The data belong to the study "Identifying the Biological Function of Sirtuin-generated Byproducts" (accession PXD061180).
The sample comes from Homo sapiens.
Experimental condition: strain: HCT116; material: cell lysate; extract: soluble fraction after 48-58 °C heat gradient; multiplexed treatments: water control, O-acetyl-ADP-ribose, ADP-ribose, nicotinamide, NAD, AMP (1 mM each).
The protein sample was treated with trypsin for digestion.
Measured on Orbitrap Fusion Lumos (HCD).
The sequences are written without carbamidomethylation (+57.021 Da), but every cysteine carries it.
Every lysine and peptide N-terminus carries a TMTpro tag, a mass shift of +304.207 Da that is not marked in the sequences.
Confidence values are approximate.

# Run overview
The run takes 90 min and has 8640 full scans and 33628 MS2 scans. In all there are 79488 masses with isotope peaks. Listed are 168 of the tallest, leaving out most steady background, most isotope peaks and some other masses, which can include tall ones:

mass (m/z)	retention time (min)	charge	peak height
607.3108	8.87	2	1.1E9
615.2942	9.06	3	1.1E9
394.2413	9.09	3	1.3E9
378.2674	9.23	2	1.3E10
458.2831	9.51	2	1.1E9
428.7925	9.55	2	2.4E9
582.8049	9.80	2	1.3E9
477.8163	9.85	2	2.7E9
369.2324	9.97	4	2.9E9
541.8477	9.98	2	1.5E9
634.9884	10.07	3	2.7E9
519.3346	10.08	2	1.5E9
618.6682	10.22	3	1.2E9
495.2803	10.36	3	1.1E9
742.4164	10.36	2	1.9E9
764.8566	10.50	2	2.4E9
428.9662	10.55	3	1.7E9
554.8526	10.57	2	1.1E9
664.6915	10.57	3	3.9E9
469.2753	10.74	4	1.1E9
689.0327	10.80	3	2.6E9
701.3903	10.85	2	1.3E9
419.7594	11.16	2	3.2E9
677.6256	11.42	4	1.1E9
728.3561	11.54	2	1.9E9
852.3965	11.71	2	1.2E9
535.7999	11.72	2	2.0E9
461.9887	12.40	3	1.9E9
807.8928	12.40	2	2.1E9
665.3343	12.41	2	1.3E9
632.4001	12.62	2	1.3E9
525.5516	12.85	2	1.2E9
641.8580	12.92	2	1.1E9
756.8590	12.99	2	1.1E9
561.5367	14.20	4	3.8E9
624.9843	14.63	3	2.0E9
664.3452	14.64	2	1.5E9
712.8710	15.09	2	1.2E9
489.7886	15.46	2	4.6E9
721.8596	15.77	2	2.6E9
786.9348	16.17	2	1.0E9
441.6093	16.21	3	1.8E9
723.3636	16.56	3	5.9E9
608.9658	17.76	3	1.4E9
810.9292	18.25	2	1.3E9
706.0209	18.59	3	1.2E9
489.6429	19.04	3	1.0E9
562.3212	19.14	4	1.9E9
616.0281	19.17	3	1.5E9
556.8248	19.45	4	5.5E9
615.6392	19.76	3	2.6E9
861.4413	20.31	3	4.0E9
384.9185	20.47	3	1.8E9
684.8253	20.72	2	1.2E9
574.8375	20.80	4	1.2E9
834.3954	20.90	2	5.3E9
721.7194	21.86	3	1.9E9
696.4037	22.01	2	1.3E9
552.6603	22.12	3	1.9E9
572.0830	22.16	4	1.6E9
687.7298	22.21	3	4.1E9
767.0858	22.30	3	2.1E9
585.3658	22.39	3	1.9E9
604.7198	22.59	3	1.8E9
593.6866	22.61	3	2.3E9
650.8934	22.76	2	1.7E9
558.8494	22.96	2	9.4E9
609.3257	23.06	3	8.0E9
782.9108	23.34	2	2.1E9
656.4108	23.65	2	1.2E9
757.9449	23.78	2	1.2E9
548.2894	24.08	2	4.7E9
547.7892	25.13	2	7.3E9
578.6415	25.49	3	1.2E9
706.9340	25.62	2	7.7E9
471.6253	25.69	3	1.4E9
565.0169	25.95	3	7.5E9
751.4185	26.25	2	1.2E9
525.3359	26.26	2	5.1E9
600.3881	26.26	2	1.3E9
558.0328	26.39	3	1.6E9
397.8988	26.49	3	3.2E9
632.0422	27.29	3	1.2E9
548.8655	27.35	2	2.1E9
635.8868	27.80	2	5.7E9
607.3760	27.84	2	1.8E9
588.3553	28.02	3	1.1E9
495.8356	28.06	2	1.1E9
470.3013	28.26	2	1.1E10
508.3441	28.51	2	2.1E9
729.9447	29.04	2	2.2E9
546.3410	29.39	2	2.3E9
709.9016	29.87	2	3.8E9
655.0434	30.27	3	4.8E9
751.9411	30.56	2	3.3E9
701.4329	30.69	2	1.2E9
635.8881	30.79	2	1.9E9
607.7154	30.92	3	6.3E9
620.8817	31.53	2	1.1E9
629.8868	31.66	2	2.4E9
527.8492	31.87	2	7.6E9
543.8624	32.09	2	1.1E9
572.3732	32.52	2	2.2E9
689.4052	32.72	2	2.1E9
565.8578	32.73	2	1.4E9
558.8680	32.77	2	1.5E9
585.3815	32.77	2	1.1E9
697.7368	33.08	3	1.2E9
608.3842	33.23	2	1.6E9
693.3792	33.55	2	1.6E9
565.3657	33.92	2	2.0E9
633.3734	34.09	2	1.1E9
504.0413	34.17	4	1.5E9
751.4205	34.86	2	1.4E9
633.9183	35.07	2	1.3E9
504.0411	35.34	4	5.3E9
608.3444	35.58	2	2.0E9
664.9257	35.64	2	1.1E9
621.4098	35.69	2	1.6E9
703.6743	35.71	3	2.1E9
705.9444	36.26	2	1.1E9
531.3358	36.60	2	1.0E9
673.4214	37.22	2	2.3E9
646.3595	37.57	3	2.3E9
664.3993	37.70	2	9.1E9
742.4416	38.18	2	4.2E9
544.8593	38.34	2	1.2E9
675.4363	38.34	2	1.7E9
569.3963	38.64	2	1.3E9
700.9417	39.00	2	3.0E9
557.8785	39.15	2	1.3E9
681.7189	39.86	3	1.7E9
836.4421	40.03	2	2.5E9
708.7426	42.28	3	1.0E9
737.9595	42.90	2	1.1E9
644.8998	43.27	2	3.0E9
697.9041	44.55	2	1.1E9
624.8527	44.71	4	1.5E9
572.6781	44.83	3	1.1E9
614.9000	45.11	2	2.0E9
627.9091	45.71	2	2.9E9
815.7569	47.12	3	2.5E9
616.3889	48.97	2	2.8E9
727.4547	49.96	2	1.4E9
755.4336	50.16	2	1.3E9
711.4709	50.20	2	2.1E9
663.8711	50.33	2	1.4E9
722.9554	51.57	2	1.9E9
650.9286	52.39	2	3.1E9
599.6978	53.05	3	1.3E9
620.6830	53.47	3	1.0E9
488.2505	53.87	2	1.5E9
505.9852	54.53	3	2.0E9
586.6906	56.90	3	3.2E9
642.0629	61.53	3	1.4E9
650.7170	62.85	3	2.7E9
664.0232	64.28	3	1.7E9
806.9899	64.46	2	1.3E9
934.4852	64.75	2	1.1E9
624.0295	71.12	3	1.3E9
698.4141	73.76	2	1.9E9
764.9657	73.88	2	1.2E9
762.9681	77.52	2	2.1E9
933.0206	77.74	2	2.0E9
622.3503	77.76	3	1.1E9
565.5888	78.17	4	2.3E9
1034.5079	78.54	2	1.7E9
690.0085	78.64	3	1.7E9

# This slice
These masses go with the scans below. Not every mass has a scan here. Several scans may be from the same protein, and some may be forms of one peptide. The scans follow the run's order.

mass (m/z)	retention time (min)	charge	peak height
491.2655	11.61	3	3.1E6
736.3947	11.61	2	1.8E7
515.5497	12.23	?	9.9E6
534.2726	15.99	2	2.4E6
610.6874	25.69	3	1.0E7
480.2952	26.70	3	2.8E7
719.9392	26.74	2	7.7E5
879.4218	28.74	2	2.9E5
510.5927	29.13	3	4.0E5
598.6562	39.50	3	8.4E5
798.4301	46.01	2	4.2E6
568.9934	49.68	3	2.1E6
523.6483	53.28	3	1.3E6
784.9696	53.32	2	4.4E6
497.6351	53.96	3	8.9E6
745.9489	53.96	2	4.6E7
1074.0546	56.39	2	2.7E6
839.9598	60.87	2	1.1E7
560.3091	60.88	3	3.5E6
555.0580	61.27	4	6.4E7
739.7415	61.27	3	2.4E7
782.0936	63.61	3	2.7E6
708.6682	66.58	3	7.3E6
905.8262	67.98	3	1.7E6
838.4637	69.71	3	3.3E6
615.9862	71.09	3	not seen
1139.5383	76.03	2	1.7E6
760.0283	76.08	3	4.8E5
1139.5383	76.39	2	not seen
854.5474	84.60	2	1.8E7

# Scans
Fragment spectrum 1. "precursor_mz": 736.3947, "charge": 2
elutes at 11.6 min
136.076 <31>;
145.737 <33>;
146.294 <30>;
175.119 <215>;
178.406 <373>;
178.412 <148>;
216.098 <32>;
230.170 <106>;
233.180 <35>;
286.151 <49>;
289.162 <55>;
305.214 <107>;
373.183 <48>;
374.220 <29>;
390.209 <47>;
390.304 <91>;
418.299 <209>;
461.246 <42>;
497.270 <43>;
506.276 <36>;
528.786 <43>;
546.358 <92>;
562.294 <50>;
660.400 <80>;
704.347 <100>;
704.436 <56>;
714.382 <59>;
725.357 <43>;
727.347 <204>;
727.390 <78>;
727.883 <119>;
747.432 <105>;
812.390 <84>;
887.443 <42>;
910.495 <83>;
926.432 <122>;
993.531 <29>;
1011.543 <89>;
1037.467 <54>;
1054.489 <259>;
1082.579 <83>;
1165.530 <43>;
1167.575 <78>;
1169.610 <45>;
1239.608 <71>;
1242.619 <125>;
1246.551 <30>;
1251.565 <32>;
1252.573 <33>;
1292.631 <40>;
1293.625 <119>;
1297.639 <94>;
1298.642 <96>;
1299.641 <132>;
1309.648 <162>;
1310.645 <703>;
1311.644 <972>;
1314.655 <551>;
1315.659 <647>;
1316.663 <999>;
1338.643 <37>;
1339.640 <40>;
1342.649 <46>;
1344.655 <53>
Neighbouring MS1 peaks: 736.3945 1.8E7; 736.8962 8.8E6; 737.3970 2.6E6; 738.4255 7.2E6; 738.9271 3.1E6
Top candidate: LQNSYTASQR (0.99)
Peak annotations:
m/z 136.076: imm. Y
m/z 175.119: y1
m/z 286.151: y2-NH3
m/z 305.214: tag ion
m/z 373.183: y3-NH3
m/z 390.209: y3
m/z 390.304: a1
m/z 418.299: b1
m/z 461.246: y4
m/z 546.358: b2
m/z 562.294: y5
m/z 660.400: b3
m/z 725.357: y6
m/z 727.390: prec-H2O 2+
m/z 727.883: prec-NH3 2+
m/z 747.432: b4
m/z 812.390: y7
m/z 910.495: b5
m/z 926.432: y8
m/z 993.531: b6-H2O
m/z 1011.543: b6
m/z 1037.467: y9-NH3
m/z 1054.489: y9
m/z 1082.579: b7
m/z 1169.610: b8

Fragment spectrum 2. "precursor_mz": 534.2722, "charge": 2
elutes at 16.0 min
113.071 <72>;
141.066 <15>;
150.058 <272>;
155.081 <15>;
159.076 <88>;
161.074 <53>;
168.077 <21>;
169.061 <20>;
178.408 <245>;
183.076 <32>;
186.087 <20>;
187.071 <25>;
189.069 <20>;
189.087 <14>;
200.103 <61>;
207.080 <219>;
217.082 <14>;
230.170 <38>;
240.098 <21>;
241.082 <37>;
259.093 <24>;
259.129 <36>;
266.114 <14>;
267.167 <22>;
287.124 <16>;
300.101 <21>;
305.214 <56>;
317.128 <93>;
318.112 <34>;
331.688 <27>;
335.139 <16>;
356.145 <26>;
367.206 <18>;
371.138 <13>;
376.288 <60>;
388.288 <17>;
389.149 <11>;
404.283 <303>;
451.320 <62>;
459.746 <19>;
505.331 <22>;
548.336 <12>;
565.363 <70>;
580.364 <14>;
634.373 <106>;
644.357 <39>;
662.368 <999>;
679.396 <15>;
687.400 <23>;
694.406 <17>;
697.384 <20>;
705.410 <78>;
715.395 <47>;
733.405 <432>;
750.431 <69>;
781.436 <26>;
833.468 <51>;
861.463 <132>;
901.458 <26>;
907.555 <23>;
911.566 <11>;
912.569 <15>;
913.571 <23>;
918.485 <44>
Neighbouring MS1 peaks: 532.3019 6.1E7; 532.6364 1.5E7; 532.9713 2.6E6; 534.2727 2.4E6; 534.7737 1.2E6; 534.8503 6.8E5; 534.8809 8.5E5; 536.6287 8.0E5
Top candidate: VEEAQGM (0.98)
Peak annotations:
m/z 150.058: y1
m/z 186.087: internal QG
m/z 189.069: y2-H2O
m/z 200.103: internal AQ
m/z 207.080: y2
m/z 241.082: internal EE-H2O
m/z 259.093: internal EE
m/z 305.214: tag ion
m/z 317.128: y3-H2O
m/z 318.112: y3-NH3
m/z 335.139: y3
m/z 376.288: a1
m/z 389.149: y4-NH3
m/z 404.283: b1
m/z 505.331: a2
m/z 634.373: a3
m/z 644.357: b3-H2O
m/z 662.368: b3
m/z 705.410: a4
m/z 715.395: b4-H2O
m/z 733.405: b4
m/z 833.468: a5
m/z 861.463: b5
m/z 901.458: b6-NH3
m/z 918.485: b6

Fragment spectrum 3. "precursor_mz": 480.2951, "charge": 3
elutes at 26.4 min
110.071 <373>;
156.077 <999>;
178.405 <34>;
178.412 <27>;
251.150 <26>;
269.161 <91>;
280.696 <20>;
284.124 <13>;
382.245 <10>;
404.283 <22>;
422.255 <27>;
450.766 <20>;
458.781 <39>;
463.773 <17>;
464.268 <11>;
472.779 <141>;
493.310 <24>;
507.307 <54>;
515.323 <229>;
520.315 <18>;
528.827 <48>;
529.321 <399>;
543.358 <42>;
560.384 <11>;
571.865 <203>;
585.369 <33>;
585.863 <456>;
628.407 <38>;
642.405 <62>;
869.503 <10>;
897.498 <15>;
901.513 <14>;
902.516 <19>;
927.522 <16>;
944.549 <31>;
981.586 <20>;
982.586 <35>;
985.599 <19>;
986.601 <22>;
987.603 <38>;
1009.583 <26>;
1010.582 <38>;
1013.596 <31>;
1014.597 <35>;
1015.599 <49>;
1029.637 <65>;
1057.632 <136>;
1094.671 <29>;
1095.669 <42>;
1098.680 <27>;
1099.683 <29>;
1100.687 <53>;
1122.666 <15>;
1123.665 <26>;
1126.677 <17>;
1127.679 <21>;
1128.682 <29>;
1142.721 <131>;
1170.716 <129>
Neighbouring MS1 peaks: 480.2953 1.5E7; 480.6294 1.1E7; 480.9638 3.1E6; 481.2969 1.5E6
Top candidate: VRPGETLLIH (0.99)
Peak annotations:
m/z 110.071: imm. H
m/z 156.077: y1
m/z 251.150: y2-H2O
m/z 269.161: y2
m/z 280.696: b2 2+
m/z 284.124: internal PGE
m/z 382.245: y3
m/z 404.283: b1
m/z 422.255: b5 2+
m/z 463.773: b6-H2O 2+
m/z 464.268: b6-NH3 2+
m/z 472.779: b6 2+
m/z 520.315: b7-H2O 2+
m/z 529.321: b7 2+
m/z 543.358: b2-NH3
m/z 560.384: b2
m/z 585.863: b8 2+
m/z 642.405: b9 2+
m/z 927.522: b6-NH3
m/z 944.549: b6
m/z 1029.637: a7
m/z 1057.632: b7
m/z 1142.721: a8
m/z 1170.716: b8

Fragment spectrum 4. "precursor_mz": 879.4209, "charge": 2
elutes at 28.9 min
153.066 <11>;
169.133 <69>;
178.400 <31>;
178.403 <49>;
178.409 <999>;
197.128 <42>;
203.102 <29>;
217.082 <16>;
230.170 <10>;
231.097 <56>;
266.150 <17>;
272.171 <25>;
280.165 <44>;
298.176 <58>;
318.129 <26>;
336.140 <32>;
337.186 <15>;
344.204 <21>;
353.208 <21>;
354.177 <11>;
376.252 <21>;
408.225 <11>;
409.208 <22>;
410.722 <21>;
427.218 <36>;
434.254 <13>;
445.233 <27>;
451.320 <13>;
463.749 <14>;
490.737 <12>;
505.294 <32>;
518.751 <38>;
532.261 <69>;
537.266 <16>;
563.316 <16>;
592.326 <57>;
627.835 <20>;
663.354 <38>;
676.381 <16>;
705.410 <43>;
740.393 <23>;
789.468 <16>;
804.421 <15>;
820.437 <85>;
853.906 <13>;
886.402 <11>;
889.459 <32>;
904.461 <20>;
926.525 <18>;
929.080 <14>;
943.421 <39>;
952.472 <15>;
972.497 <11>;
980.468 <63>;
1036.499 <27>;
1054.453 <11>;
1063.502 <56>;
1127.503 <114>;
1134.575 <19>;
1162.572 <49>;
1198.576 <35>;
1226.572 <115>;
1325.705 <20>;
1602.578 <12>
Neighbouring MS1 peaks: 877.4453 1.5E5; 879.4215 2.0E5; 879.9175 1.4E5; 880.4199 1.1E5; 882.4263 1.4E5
Top candidate: AESIDCM(ox)VPVTES (0.99)
Peak annotations:
m/z 217.082: y2-H2O
m/z 280.165: internal PVT-H2O
m/z 298.176: internal PVT
m/z 318.129: y3-H2O
m/z 336.140: y3
m/z 376.252: b1
m/z 427.218: internal PVTE
m/z 505.294: b2
m/z 532.261: y5
m/z 592.326: b3
m/z 705.410: b4
m/z 820.437: b5
m/z 952.472: a6
m/z 980.468: b6
m/z 1063.502: b7-CH4SO
m/z 1127.503: b7
m/z 1162.572: b8-CH4SO
m/z 1198.576: a8
m/z 1226.572: b8

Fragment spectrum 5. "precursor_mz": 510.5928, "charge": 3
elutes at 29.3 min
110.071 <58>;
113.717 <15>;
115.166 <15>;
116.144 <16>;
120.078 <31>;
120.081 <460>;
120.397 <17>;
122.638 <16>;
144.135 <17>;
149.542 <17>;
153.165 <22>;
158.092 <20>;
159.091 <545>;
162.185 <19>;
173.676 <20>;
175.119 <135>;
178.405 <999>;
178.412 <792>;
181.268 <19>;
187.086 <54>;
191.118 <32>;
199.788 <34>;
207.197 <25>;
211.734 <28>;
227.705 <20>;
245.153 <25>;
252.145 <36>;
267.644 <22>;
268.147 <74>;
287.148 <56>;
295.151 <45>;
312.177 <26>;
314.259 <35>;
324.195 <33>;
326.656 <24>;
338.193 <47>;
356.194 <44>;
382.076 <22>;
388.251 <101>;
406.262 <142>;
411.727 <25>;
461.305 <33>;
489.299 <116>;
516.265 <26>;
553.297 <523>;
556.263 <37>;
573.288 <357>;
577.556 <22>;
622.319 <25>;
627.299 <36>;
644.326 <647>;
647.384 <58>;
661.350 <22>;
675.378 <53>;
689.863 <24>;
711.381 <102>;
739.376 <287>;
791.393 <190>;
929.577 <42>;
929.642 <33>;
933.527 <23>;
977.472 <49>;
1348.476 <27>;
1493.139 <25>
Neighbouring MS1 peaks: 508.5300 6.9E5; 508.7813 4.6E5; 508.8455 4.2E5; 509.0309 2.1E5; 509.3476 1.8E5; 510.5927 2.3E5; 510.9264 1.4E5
Top candidate: TM(ox)WFAGGFHR (0.99)
Peak annotations:
m/z 110.071: imm. H
m/z 120.081: imm. F
m/z 158.092: y1-NH3
m/z 159.091: imm. W
m/z 175.119: y1
m/z 287.148: y5 2+
m/z 295.151: y2-NH3
m/z 312.177: y2
m/z 406.262: b1
m/z 489.299: b2-CH4SO
m/z 516.265: y4
m/z 553.297: b2
m/z 556.263: y5-NH3
m/z 573.288: y5
m/z 627.299: y6-NH3
m/z 644.326: y6
m/z 675.378: b3-CH4SO
m/z 711.381: a3
m/z 739.376: b3
m/z 791.393: y7
m/z 977.472: y8

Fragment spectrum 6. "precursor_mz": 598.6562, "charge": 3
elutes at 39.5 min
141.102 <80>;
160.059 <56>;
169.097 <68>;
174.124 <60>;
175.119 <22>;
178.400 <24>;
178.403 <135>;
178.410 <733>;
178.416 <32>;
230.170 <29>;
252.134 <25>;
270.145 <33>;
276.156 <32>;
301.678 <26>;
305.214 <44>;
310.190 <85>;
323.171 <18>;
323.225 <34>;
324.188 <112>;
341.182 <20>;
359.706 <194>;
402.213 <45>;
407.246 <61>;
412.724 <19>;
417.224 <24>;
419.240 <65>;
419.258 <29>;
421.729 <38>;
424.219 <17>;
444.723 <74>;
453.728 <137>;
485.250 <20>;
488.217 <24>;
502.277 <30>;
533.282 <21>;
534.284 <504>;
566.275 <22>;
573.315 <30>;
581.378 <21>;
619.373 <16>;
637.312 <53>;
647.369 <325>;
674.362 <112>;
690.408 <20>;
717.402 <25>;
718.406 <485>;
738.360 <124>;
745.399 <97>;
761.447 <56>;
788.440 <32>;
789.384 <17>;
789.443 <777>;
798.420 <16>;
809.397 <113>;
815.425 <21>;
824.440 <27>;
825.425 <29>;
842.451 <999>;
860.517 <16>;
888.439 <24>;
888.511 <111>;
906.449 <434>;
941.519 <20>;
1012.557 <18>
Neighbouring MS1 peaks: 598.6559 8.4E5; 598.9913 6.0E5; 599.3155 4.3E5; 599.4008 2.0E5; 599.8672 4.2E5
Top candidate: NDIAAVPATAM(ox)PFR (0.99)
Peak annotations:
m/z 141.102: internal PA-CO
m/z 169.097: internal PA
m/z 175.119: y1
m/z 252.134: internal PAT-H2O
m/z 270.145: internal PAT
m/z 305.214: tag ion
m/z 341.182: internal PATA
m/z 402.213: y3-NH3
m/z 419.240: y3
m/z 419.258: b1
m/z 421.729: y8-CH4SO 2+
m/z 444.723: y8-H2O 2+
m/z 453.728: y8 2+
m/z 488.217: internal PATAM(ox)
m/z 502.277: y4-CH4SO
m/z 534.284: b2
m/z 566.275: y4
m/z 573.315: y5-CH4SO
m/z 619.373: a3
m/z 637.312: y5
m/z 647.369: b3
m/z 674.362: y6-CH4SO
m/z 690.408: a4
m/z 718.406: b4
m/z 738.360: y6
m/z 745.399: y7-CH4SO
m/z 761.447: a5
m/z 789.443: b5
m/z 809.397: y7
m/z 842.451: y8-CH4SO
m/z 860.517: a6
m/z 888.439: y8-H2O
m/z 888.511: b6
m/z 906.449: y8
m/z 941.519: y9-CH4SO
m/z 1012.557: y10-CH4SO

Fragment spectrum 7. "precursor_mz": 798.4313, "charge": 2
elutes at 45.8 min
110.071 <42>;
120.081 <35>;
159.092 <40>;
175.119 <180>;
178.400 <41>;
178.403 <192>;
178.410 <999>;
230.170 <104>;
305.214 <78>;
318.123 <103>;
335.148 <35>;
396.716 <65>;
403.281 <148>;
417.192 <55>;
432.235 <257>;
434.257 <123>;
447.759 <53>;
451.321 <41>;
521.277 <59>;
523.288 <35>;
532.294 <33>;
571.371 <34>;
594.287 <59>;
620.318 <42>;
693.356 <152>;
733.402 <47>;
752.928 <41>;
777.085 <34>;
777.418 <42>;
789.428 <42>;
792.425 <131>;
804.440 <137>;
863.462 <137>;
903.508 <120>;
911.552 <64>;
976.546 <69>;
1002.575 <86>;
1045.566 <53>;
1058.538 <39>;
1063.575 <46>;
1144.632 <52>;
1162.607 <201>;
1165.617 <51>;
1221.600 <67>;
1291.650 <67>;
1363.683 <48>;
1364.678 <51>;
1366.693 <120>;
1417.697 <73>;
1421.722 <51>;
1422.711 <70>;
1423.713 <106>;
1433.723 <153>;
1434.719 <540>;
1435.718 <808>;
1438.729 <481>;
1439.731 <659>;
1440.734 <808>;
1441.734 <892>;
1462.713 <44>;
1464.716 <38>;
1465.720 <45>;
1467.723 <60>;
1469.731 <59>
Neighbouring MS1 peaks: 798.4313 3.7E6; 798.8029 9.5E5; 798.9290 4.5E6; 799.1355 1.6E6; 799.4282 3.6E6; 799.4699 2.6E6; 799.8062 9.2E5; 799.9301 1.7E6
Top candidate: ECVVALSVVCR (0.99)
Peak annotations:
m/z 175.119: y1
m/z 305.214: tag ion
m/z 318.123: y2-NH3
m/z 335.148: y2
m/z 417.192: y3-NH3
m/z 434.257: b1
m/z 594.287: b2
m/z 620.318: y5
m/z 693.356: b3
m/z 733.402: y6
m/z 789.428: prec-H2O 2+
m/z 792.425: b4
m/z 804.440: y7
m/z 863.462: b5
m/z 903.508: y8
m/z 976.546: b6
m/z 1002.575: y9
m/z 1045.566: b7-H2O
m/z 1063.575: b7
m/z 1144.632: b8-H2O
m/z 1162.607: y10

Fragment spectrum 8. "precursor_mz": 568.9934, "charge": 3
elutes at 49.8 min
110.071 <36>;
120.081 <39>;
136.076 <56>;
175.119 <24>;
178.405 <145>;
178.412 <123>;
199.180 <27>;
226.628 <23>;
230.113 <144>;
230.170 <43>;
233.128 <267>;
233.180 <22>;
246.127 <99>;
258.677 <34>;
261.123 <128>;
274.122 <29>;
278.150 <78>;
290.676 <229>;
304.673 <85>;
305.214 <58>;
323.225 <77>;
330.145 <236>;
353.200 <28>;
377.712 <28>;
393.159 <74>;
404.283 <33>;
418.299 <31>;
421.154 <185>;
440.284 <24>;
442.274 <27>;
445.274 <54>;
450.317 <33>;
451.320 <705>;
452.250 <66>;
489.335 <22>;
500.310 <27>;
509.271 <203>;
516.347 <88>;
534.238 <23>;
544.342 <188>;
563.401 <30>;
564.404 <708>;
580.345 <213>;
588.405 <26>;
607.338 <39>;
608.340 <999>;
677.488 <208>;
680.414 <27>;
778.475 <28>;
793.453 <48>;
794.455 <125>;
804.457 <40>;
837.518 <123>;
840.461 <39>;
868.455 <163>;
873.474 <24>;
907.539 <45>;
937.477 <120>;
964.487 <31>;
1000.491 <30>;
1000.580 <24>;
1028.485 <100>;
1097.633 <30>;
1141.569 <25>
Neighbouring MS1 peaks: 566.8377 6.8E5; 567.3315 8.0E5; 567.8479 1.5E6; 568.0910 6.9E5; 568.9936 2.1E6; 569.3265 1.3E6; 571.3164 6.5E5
Top candidate: M(ox)GVPYCIIK (0.99)
Peak annotations:
m/z 136.076: imm. Y
m/z 233.128: internal PY-CO
m/z 246.127: internal CI-CO
m/z 261.123: internal PY
m/z 274.122: internal CI
m/z 305.214: tag ion
m/z 421.154: internal PYC
m/z 445.274: b2-CH4SO
m/z 451.320: y1
m/z 452.250: b1
m/z 509.271: b2
m/z 534.238: internal PYCI
m/z 544.342: b3-CH4SO
m/z 564.404: y2
m/z 580.345: a3
m/z 608.340: b3
m/z 677.488: y3
m/z 804.457: b5-CH4SO
m/z 837.518: y4
m/z 840.461: a5
m/z 868.455: b5
m/z 964.487: b6-CH4SO
m/z 1000.491: a6
m/z 1000.580: y5
m/z 1028.485: b6
m/z 1097.633: y6
m/z 1141.569: b7

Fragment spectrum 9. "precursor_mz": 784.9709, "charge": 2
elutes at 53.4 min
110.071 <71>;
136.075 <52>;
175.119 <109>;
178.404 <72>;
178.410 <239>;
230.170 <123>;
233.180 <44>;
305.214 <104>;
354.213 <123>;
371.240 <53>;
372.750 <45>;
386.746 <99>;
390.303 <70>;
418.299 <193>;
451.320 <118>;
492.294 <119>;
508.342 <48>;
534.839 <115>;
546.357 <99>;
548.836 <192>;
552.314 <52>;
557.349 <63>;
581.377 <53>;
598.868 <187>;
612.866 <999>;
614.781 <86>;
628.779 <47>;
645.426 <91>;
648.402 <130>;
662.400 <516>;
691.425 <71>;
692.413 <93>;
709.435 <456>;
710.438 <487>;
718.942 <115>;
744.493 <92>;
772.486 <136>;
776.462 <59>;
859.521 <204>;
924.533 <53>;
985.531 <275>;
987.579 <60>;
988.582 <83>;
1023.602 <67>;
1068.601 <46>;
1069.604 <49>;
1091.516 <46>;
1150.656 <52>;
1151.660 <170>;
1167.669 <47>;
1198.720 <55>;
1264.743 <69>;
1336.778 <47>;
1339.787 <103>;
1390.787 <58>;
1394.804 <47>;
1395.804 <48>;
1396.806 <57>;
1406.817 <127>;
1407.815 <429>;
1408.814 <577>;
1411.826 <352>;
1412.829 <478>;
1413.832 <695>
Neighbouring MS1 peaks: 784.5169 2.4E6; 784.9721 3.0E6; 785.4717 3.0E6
Top candidate: LQVVDQPLPVR isolated at M+1 (0.85); alternatively anything else (0.15)
Peak annotations:
m/z 175.119: y1
m/z 305.214: tag ion
m/z 354.213: y3-NH3
m/z 371.240: y3
m/z 390.303: a1
m/z 418.299: b1
m/z 546.357: b2
m/z 581.377: y5
m/z 645.426: b3
m/z 692.413: y6-NH3
m/z 709.435: y6
m/z 710.438: y6 isotope
m/z 744.493: b4
m/z 859.521: b5
m/z 987.579: b6
m/z 988.582: b6 isotope
m/z 1150.656: y10
m/z 1151.660: y10 isotope

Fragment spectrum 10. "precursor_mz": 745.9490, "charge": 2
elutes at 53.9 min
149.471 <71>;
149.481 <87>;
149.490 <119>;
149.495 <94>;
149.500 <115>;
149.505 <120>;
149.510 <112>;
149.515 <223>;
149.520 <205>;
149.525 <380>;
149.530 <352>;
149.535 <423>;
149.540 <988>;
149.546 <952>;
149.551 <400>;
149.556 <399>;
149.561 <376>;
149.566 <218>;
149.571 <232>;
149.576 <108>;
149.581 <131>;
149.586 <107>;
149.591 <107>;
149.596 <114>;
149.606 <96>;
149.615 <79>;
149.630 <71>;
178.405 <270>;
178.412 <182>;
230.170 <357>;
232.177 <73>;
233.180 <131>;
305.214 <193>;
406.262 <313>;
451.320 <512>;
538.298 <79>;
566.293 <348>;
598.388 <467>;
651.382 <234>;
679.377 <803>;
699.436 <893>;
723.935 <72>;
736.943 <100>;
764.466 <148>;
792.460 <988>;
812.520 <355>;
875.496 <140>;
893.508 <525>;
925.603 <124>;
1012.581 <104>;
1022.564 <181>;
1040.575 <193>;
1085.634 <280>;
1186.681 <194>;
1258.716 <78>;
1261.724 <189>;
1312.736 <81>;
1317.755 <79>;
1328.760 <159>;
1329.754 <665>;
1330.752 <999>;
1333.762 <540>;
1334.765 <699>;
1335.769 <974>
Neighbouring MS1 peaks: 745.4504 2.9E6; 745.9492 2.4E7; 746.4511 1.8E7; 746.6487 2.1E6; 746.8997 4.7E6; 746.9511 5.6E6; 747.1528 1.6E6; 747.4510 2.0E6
Top candidate: TCLITFK (0.99)
Peak annotations:
m/z 305.214: tag ion
m/z 406.262: b1
m/z 451.320: y1
m/z 538.298: a2
m/z 566.293: b2
m/z 598.388: y2
m/z 651.382: a3
m/z 679.377: b3
m/z 699.436: y3
m/z 736.943: prec-H2O 2+
m/z 764.466: a4
m/z 792.460: b4
m/z 812.520: y4
m/z 875.496: b5-H2O
m/z 893.508: b5
m/z 925.603: y5
m/z 1012.581: a6
m/z 1022.564: b6-H2O
m/z 1040.575: b6
m/z 1085.634: y6

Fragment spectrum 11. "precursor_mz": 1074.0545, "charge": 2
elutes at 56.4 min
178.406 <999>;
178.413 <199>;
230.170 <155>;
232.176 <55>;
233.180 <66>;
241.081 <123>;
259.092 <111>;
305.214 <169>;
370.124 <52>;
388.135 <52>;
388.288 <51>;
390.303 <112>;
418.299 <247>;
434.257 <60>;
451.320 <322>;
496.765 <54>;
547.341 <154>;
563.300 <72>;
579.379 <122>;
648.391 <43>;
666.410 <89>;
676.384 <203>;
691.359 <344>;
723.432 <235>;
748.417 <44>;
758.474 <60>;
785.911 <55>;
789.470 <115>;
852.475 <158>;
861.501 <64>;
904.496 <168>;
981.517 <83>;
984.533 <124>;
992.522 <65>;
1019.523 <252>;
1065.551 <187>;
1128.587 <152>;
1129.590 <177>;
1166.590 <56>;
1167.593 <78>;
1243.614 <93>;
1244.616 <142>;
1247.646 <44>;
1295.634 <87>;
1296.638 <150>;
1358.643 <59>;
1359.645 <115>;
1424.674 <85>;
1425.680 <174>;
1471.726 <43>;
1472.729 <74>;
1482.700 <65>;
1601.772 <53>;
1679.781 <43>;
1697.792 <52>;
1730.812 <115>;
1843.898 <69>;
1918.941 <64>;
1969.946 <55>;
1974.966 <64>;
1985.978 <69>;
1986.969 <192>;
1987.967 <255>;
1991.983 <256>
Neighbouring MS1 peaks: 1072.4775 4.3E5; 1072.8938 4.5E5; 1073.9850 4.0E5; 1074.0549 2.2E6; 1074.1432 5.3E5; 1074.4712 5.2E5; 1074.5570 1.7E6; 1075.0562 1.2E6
Top candidate: LEELDDFEEGSQK (0.99)
Peak annotations:
m/z 305.214: tag ion
m/z 390.303: a1
m/z 418.299: b1
m/z 451.320: y1
m/z 547.341: b2
m/z 579.379: y2
m/z 648.391: a3
m/z 666.410: y3
m/z 676.384: b3
m/z 723.432: y4
m/z 789.470: b4
m/z 852.475: y5
m/z 904.496: b5
m/z 981.517: y6
m/z 1019.523: b6
m/z 1065.551: prec-NH3 2+
m/z 1128.587: y7
m/z 1129.590: y7 isotope
m/z 1166.590: b7
m/z 1167.593: b7 isotope
m/z 1243.614: y8
m/z 1295.634: b8
m/z 1358.643: y9
m/z 1424.674: b9
m/z 1471.726: y10
m/z 1472.729: y10 isotope

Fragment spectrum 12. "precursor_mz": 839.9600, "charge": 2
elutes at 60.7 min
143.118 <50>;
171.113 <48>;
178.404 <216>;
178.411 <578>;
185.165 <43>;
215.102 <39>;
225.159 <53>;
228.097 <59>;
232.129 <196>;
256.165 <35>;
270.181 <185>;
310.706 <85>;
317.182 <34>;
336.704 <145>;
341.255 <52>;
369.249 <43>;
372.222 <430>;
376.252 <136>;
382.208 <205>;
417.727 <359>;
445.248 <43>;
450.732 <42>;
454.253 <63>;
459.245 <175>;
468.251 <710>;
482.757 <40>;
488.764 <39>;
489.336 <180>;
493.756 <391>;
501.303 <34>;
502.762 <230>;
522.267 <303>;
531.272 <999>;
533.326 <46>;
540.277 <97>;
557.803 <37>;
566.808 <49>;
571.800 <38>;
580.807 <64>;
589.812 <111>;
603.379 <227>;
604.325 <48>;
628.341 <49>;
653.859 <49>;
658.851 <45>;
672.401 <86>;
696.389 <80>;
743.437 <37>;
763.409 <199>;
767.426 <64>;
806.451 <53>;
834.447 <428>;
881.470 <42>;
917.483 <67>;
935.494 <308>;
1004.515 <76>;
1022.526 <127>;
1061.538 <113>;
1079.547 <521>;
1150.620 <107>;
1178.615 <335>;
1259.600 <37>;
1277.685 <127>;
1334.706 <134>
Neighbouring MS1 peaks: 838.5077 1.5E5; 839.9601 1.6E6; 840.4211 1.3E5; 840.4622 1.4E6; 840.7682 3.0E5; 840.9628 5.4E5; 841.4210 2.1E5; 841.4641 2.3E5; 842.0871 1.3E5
Top candidate: AINCATSGVVGLVN (0.99)
Peak annotations:
m/z 215.102: y2-NH3
m/z 232.129: y2
m/z 256.165: internal GVV
m/z 270.181: internal VGL
m/z 369.249: internal VVGL
m/z 376.252: b1
m/z 489.336: b2
m/z 501.303: y5
m/z 603.379: b3
m/z 763.409: b4
m/z 806.451: a5
m/z 834.447: b5
m/z 917.483: b6-H2O
m/z 935.494: b6
m/z 1004.515: b7-H2O
m/z 1022.526: b7
m/z 1061.538: b8-H2O
m/z 1079.547: b8
m/z 1150.620: a9
m/z 1178.615: b9
m/z 1277.685: b10
m/z 1334.706: b11

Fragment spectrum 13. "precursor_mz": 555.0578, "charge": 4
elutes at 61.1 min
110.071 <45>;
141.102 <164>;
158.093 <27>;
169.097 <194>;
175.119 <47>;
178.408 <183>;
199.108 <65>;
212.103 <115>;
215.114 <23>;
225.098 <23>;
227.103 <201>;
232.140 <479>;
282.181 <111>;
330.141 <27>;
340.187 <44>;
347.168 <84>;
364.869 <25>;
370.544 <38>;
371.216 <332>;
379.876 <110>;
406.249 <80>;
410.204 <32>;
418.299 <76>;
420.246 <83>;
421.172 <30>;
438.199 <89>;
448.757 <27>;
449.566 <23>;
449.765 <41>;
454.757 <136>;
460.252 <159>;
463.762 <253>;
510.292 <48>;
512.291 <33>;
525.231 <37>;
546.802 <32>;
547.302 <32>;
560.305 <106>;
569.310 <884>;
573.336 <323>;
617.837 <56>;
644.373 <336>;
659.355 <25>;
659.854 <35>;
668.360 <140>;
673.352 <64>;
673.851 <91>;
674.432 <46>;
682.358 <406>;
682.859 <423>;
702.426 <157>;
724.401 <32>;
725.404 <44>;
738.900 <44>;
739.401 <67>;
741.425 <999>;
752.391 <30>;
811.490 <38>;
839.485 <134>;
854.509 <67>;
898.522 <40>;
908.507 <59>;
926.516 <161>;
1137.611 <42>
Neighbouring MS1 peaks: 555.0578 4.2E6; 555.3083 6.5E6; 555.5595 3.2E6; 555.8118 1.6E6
Top candidate: LHFHSPNPEIPALLDGR (0.99)
Peak annotations:
m/z 110.071: imm. H
m/z 141.102: internal PA-CO
m/z 158.093: y1-NH3
m/z 169.097: internal PA
m/z 175.119: y1
m/z 199.108: internal PE-CO
m/z 212.103: internal PN
m/z 215.114: y2-NH3
m/z 225.098: internal HS
m/z 227.103: internal PE
m/z 232.140: y2
m/z 282.181: internal IPA
m/z 330.141: y3-NH3
m/z 340.187: internal PEI
m/z 347.168: y3
m/z 371.216: y7 2+
m/z 379.876: b7 3+
m/z 418.299: b1
m/z 420.246: b4 2+
m/z 438.199: internal PNPE
m/z 454.757: b5-H2O 2+
m/z 460.252: y4
m/z 463.762: b5 2+
m/z 510.292: internal PALLD
m/z 512.291: b6 2+
m/z 560.305: b7-H2O 2+
m/z 569.310: b7 2+
m/z 573.336: y5
m/z 617.837: b8 2+
m/z 644.373: y6
m/z 673.352: b9-H2O 2+
m/z 673.851: b9-NH3 2+
m/z 674.432: a3
m/z 682.358: b9 2+
m/z 682.859: b9 2+ isotope
m/z 702.426: b3
m/z 724.401: y7-NH3
m/z 738.900: b10 2+
m/z 739.401: b10 2+ isotope
m/z 741.425: y7
m/z 811.490: a4
m/z 839.485: b4
m/z 854.509: y8
m/z 898.522: a5
m/z 908.507: b5-H2O
m/z 926.516: b5
m/z 1137.611: b7

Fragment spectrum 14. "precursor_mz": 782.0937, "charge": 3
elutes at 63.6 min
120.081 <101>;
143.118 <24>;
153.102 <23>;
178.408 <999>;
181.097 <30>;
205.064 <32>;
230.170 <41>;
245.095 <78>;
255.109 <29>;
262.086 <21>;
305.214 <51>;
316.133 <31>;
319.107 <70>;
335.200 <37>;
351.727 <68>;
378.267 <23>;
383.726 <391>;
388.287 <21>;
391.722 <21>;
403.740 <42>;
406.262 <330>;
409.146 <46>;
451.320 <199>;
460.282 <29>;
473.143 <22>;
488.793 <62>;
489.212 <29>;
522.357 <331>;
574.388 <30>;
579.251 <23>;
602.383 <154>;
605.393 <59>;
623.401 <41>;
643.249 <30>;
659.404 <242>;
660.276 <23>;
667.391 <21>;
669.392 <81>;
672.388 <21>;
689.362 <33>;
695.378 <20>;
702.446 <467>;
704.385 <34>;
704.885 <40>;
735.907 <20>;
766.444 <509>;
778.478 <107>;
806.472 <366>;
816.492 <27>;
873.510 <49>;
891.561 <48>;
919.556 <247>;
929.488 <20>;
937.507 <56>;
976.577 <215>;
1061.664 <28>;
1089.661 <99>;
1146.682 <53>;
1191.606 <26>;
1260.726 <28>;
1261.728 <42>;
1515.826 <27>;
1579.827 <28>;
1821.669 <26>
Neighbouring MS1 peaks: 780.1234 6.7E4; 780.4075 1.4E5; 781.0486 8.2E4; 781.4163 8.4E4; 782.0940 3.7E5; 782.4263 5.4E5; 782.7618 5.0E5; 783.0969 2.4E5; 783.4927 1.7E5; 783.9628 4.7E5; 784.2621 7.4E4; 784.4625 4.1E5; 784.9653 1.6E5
Top candidate: TPVGFIGLGNM(ox)GNPM(ox)AK (0.99)
Peak annotations:
m/z 120.081: imm. F
m/z 205.064: internal M(ox)G
m/z 245.095: internal PM(ox)
m/z 262.086: internal NM(ox)
m/z 305.214: tag ion
m/z 316.133: internal PM(ox)A
m/z 319.107: internal GNM(ox)
m/z 335.200: y3 2+
m/z 351.727: y4-CH4SO 2+
m/z 378.267: a1
m/z 383.726: y4 2+
m/z 406.262: b1
m/z 451.320: y1
m/z 522.357: y2
m/z 574.388: a3
m/z 602.383: b3
m/z 605.393: y3-CH4SO
m/z 659.404: b4
m/z 669.392: y3
m/z 702.446: y4-CH4SO
m/z 766.444: y4
m/z 778.478: a5
m/z 806.472: b5
m/z 816.492: y5-CH4SO
m/z 873.510: y6-CH4SO
m/z 891.561: a6
m/z 919.556: b6
m/z 937.507: y6
m/z 976.577: b7
m/z 1061.664: a8
m/z 1089.661: b8
m/z 1146.682: b9
m/z 1191.606: y9-CH4SO
m/z 1260.726: b10
m/z 1261.728: b10 isotope

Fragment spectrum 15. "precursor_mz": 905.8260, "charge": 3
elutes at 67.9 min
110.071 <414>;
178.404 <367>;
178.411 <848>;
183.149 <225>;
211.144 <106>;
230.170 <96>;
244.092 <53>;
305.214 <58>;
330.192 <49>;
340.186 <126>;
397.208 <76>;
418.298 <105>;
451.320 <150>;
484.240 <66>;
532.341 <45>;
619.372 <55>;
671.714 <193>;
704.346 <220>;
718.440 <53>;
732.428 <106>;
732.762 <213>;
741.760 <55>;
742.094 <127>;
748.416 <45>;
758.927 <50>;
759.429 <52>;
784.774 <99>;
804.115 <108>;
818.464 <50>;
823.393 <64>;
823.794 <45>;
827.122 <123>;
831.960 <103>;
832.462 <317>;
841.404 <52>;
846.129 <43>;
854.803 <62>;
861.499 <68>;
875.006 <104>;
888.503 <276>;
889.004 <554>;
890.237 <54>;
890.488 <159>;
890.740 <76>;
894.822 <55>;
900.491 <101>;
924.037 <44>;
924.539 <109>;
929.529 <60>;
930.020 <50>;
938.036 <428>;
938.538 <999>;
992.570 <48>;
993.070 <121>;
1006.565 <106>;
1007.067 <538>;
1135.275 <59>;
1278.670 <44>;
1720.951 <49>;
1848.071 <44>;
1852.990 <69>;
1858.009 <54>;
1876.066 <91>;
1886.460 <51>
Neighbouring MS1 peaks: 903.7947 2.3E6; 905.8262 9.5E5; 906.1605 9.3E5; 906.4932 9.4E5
Top candidate: LNSVQSSERPLFLVHPIEGSTT (0.90)
Peak annotations:
m/z 110.071: imm. H
m/z 305.214: tag ion
m/z 340.186: internal PIE
m/z 397.208: internal PIEG
m/z 418.298: b1
m/z 484.240: internal PIEGS
m/z 532.341: b2
m/z 619.372: b3
m/z 704.346: y7
m/z 718.440: b4
m/z 823.393: y8-H2O
m/z 831.960: b12 2+
m/z 841.404: y8
m/z 888.503: b13 2+
m/z 889.004: b13 2+ isotope
m/z 929.529: b14-NH3 2+
m/z 938.036: b14 2+
m/z 1006.565: b15 2+

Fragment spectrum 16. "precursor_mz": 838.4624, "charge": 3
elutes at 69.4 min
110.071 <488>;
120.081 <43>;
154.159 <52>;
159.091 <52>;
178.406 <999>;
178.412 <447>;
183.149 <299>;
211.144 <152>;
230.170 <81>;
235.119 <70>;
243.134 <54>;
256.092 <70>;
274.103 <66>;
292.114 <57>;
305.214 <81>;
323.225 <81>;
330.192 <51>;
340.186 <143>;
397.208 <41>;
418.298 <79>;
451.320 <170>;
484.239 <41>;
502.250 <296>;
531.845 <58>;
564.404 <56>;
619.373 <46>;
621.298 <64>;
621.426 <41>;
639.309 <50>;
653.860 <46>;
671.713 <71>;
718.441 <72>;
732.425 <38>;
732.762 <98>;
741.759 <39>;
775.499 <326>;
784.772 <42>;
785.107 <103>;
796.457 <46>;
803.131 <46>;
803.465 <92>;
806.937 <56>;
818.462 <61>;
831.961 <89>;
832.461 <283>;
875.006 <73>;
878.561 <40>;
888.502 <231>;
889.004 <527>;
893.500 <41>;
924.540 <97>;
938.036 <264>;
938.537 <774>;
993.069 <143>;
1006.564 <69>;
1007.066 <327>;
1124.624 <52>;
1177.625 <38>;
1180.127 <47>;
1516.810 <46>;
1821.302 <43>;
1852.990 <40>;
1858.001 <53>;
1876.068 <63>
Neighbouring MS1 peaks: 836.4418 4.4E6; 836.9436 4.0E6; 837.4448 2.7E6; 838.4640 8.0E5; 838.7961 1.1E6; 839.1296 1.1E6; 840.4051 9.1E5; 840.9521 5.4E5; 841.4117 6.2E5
Against scan 15, the neutral mass is about 202.09 Da lighter. Recurring here: that scan's b1, b3, b4, b12 2+, b13 2+, b14 2+ and b15 2+. Shifted by that mass: that scan's y7 to 502.250 (y5 here), y8 to 639.309 (y6 here).
Top candidate: LNSVQSSERPLFLVHPIEGS (0.90)
Peak annotations:
m/z 110.071: imm. H
m/z 120.081: imm. F
m/z 274.103: y3-H2O
m/z 292.114: y3
m/z 305.214: tag ion
m/z 340.186: internal PIE
m/z 397.208: internal PIEG
m/z 418.298: b1
m/z 484.239: y5-H2O
m/z 502.250: y5
m/z 619.373: b3
m/z 621.298: y6-H2O
m/z 639.309: y6
m/z 718.441: b4
m/z 831.961: b12 2+
m/z 832.461: prec-H2O 3+
m/z 888.502: b13 2+
m/z 938.036: b14 2+
m/z 1006.564: b15 2+

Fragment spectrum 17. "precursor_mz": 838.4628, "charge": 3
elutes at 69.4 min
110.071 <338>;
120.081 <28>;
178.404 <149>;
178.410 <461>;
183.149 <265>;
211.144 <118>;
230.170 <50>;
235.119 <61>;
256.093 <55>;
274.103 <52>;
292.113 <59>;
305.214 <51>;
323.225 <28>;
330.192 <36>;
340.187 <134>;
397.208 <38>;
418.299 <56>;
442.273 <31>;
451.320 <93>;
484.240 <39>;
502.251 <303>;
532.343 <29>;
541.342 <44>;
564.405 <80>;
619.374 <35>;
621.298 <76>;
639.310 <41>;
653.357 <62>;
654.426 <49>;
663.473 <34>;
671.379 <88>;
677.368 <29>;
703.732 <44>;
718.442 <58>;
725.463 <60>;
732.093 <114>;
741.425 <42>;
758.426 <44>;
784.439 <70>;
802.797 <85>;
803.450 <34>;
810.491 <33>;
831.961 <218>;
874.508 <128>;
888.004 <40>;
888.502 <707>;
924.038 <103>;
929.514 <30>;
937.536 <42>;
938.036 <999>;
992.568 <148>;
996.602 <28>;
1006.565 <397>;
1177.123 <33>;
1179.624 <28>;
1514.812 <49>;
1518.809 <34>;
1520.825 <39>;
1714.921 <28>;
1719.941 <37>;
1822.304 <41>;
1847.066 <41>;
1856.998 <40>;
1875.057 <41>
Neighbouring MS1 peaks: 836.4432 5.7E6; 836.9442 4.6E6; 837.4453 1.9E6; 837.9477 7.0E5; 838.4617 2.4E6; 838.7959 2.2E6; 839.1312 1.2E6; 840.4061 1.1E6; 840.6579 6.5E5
The same precursor as scan 16 and at about the same time. The peaks in common include that scan's b4, b12 2+, b13 2+, b14 2+, b15 2+, y3, y5 and y6.
Top candidate: LNSVQSSERPLFLVHPIEGS (0.99)
Peak annotations:
m/z 110.071: imm. H
m/z 120.081: imm. F
m/z 183.149: internal PL-CO
m/z 211.144: internal PL
m/z 235.119: internal HP
m/z 274.103: y3-H2O
m/z 292.113: y3
m/z 305.214: tag ion
m/z 340.187: internal PIE
m/z 397.208: internal PIEG
m/z 418.299: b1
m/z 484.240: y5-H2O
m/z 502.251: y5
m/z 532.343: b2
m/z 619.374: b3
m/z 621.298: y6-H2O
m/z 639.310: y6
m/z 653.357: b9 2+
m/z 718.442: b4
m/z 758.426: b11 2+
m/z 831.961: b12 2+
m/z 888.502: b13 2+
m/z 938.036: b14 2+
m/z 1006.565: b15 2+
m/z 1847.066: a14
m/z 1875.057: b14

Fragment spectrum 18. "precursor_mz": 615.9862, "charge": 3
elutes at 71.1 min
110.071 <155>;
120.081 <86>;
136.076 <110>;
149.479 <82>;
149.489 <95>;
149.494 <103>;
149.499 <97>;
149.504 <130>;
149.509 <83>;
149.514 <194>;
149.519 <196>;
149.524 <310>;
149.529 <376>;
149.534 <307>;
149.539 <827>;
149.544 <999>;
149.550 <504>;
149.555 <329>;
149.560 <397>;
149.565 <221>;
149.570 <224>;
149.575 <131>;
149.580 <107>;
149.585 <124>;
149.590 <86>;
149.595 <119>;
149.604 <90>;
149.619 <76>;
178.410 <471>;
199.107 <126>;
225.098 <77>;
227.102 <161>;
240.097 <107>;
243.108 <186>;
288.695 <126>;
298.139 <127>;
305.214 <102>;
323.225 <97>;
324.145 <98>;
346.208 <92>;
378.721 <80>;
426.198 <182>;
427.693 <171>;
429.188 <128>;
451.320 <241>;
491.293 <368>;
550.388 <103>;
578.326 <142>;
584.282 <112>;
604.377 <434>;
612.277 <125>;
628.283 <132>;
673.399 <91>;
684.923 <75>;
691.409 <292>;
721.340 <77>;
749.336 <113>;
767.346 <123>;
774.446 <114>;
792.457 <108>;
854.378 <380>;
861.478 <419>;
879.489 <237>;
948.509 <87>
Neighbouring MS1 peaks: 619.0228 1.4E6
Top candidate: WLSTSIPEAQWHS (0.99)
Peak annotations:
m/z 110.071: imm. H
m/z 225.098: y2-H2O
m/z 243.108: y2
m/z 298.139: internal PEA
m/z 305.214: tag ion
m/z 426.198: internal PEAQ
m/z 427.693: y7 2+
m/z 429.188: y3
m/z 491.293: b1
m/z 604.377: b2
m/z 612.277: internal PEAQW
m/z 628.283: y5
m/z 673.399: b3-H2O
m/z 691.409: b3
m/z 749.336: internal PEAQWH
m/z 774.446: b4-H2O
m/z 792.457: b4
m/z 854.378: y7
m/z 861.478: b5-H2O
m/z 879.489: b5

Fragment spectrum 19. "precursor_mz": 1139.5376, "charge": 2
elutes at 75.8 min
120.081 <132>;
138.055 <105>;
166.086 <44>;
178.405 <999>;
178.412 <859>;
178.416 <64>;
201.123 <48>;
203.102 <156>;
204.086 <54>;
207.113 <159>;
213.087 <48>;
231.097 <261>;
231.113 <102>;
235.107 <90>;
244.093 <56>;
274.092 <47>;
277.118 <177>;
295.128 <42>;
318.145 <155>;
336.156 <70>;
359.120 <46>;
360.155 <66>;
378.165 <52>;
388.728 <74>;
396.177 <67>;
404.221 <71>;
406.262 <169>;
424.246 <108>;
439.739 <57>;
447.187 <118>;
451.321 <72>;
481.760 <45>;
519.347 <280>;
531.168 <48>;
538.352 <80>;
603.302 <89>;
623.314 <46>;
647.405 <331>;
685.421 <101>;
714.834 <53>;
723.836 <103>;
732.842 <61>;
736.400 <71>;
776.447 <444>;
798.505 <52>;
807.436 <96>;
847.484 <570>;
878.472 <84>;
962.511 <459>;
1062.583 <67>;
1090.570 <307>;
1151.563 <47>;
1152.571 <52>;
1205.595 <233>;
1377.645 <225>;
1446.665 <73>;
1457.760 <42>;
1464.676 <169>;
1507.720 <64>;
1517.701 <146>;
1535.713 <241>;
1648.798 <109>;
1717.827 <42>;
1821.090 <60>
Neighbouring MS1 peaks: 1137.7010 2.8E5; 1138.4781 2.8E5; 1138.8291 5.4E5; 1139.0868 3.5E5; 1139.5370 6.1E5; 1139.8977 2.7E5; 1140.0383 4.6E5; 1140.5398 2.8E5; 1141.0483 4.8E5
Top candidate: TIQEADQDGDSAISFTEF (0.99)
Peak annotations:
m/z 120.081: imm. F
m/z 166.086: y1
m/z 201.123: internal IS
m/z 203.102: internal TE-CO
m/z 207.113: internal SF-CO
m/z 213.087: internal TE-H2O
m/z 231.097: internal TE
m/z 235.107: internal SF
m/z 244.093: internal DQ
m/z 277.118: y2-H2O
m/z 295.128: y2
m/z 318.145: internal SFT-H2O
m/z 336.156: internal SFT
m/z 359.120: internal DQD
m/z 378.165: y3-H2O
m/z 396.177: y3
m/z 406.262: b1
m/z 519.347: b2
m/z 647.405: b3
m/z 776.447: b4
m/z 847.484: b5
m/z 962.511: b6
m/z 1090.570: b7
m/z 1205.595: b8
m/z 1377.645: b10
m/z 1446.665: b11-H2O
m/z 1464.676: b11
m/z 1507.720: a12
m/z 1517.701: b12-H2O
m/z 1535.713: b12
m/z 1648.798: b13
m/z 1717.827: b14-H2O

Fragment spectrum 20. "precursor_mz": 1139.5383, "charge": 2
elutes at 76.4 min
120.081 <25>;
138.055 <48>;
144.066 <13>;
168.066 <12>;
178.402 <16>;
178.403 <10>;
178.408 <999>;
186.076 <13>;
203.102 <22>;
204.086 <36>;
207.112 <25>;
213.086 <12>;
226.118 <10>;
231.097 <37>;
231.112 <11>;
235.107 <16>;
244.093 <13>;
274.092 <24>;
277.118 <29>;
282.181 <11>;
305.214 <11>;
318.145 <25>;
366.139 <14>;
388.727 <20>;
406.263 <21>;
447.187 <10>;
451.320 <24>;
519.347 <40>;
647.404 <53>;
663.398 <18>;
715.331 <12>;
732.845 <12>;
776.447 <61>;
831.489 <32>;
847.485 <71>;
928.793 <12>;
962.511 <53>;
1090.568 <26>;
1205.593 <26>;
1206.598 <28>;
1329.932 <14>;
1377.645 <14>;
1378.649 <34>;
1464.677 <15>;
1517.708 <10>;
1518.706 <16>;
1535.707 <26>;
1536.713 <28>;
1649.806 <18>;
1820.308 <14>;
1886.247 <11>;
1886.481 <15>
Same precursor as scan 19. Shared peaks include scan 19's b4, b5, b6, b7, b8, b10, b11 and b12.
Top candidate: TIQEADQDGDSAISFTEF (0.99)
Peak annotations:
m/z 120.081: imm. F
m/z 277.118: y2-H2O
m/z 305.214: tag ion
m/z 406.263: b1
m/z 519.347: b2
m/z 647.404: b3
m/z 776.447: b4
m/z 847.485: b5
m/z 962.511: b6
m/z 1090.568: b7
m/z 1205.593: b8
m/z 1206.598: b8 isotope
m/z 1377.645: b10
m/z 1464.677: b11
m/z 1517.708: b12-H2O
m/z 1518.706: b12-H2O isotope
m/z 1535.707: b12
m/z 1536.713: b12 isotope

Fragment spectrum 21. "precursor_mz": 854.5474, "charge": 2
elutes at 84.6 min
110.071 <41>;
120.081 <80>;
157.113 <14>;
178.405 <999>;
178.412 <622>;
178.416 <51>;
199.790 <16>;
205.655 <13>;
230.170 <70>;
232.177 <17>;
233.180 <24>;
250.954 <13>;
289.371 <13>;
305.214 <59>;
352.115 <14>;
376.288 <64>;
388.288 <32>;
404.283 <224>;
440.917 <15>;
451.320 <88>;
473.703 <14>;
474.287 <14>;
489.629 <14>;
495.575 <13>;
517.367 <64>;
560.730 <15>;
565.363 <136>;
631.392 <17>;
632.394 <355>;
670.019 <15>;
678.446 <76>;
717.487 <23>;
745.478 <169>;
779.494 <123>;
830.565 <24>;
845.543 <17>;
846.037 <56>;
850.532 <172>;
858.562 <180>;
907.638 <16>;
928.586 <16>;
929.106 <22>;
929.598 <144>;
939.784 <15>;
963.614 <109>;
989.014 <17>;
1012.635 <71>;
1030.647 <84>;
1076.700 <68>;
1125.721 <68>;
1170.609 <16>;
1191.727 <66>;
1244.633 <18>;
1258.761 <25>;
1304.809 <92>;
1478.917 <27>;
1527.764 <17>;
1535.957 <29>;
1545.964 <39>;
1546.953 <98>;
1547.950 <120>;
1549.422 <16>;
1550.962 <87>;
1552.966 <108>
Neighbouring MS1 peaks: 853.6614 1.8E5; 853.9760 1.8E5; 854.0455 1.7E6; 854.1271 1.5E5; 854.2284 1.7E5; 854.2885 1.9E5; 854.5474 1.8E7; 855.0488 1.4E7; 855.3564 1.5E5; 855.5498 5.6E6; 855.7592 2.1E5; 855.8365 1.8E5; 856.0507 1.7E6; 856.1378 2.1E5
Top candidate: VLDIIATINK (0.99)
Peak annotations:
m/z 305.214: tag ion
m/z 376.288: a1
m/z 404.283: b1
m/z 451.320: y1
m/z 517.367: b2
m/z 565.363: y2
m/z 632.394: b3
m/z 678.446: y3
m/z 717.487: a4
m/z 745.478: b4
m/z 779.494: y4
m/z 830.565: a5
m/z 845.543: prec-H2O 2+
m/z 846.037: prec-NH3 2+
m/z 850.532: y5
m/z 858.562: b5
m/z 929.598: b6
m/z 963.614: y6
m/z 1012.635: b7-H2O
m/z 1030.647: b7
m/z 1076.700: y7
m/z 1125.721: b8-H2O
m/z 1191.727: y8
m/z 1304.809: y9

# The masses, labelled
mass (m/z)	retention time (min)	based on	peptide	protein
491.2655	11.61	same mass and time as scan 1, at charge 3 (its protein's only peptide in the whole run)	LQNSYTASQR	TJAP1 (rests on one peptide)
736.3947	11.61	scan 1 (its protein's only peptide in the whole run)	LQNSYTASQR	TJAP1 (rests on one peptide)
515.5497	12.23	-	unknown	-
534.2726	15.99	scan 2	VEEAQGM	LUC7L3
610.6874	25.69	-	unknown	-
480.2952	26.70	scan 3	VRPGETLLIH	FASN
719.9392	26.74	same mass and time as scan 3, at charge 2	VRPGETLLIH	FASN
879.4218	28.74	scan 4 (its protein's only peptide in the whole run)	AESIDCM(ox)VPVTES	WDR55 (rests on one peptide)
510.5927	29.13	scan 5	TM(ox)WFAGGFHR	LPCAT1
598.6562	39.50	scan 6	NDIAAVPATAM(ox)PFR	FASN
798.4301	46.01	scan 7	ECVVALSVVCR	LPCAT1
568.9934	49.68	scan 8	M(ox)GVPYCIIK	RPL7A
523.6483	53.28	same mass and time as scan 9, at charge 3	LQVVDQPLPVR isolated at M+1	FASN
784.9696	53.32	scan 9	LQVVDQPLPVR isolated at M+1	FASN
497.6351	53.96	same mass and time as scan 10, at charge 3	TCLITFK	LPCAT1
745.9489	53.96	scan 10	TCLITFK	LPCAT1
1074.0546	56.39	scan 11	LEELDDFEEGSQK	VPS35L
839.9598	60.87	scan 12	AINCATSGVVGLVN	FASN
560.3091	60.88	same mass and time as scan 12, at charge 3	AINCATSGVVGLVN	FASN
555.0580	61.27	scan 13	LHFHSPNPEIPALLDGR	FASN
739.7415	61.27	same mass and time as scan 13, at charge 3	LHFHSPNPEIPALLDGR	FASN
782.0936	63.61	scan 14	TPVGFIGLGNM(ox)GNPM(ox)AK	HIBADH
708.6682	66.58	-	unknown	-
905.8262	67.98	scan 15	LNSVQSSERPLFLVHPIEGSTT	FASN
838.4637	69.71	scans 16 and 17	LNSVQSSERPLFLVHPIEGS	FASN
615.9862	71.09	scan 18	WLSTSIPEAQWHS	FASN
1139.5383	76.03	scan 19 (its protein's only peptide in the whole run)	TIQEADQDGDSAISFTEF	CHP1 (rests on one peptide)
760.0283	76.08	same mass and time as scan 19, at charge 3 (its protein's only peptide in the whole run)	TIQEADQDGDSAISFTEF	CHP1 (rests on one peptide)
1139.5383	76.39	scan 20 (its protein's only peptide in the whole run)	TIQEADQDGDSAISFTEF	CHP1 (rests on one peptide)
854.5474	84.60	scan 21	VLDIIATINK	HEXB

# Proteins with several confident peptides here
- Scans 3, 6, 9, 12, 13, 15, 16, 17 and 18: 8 peptides of Fatty acid synthase (FASN, P49327). These scans cover residues 357-384, 455-468, 712-724, 1445-1458, 1665-1674 and 2234-2255 of its 2511 residues.
- Scans 5, 7 and 10: 3 peptides of Lysophosphatidylcholine acyltransferase 1 (LPCAT1, Q8NF37). These scans cover residues 105-114, 215-221 and 403-413 of its 534 residues.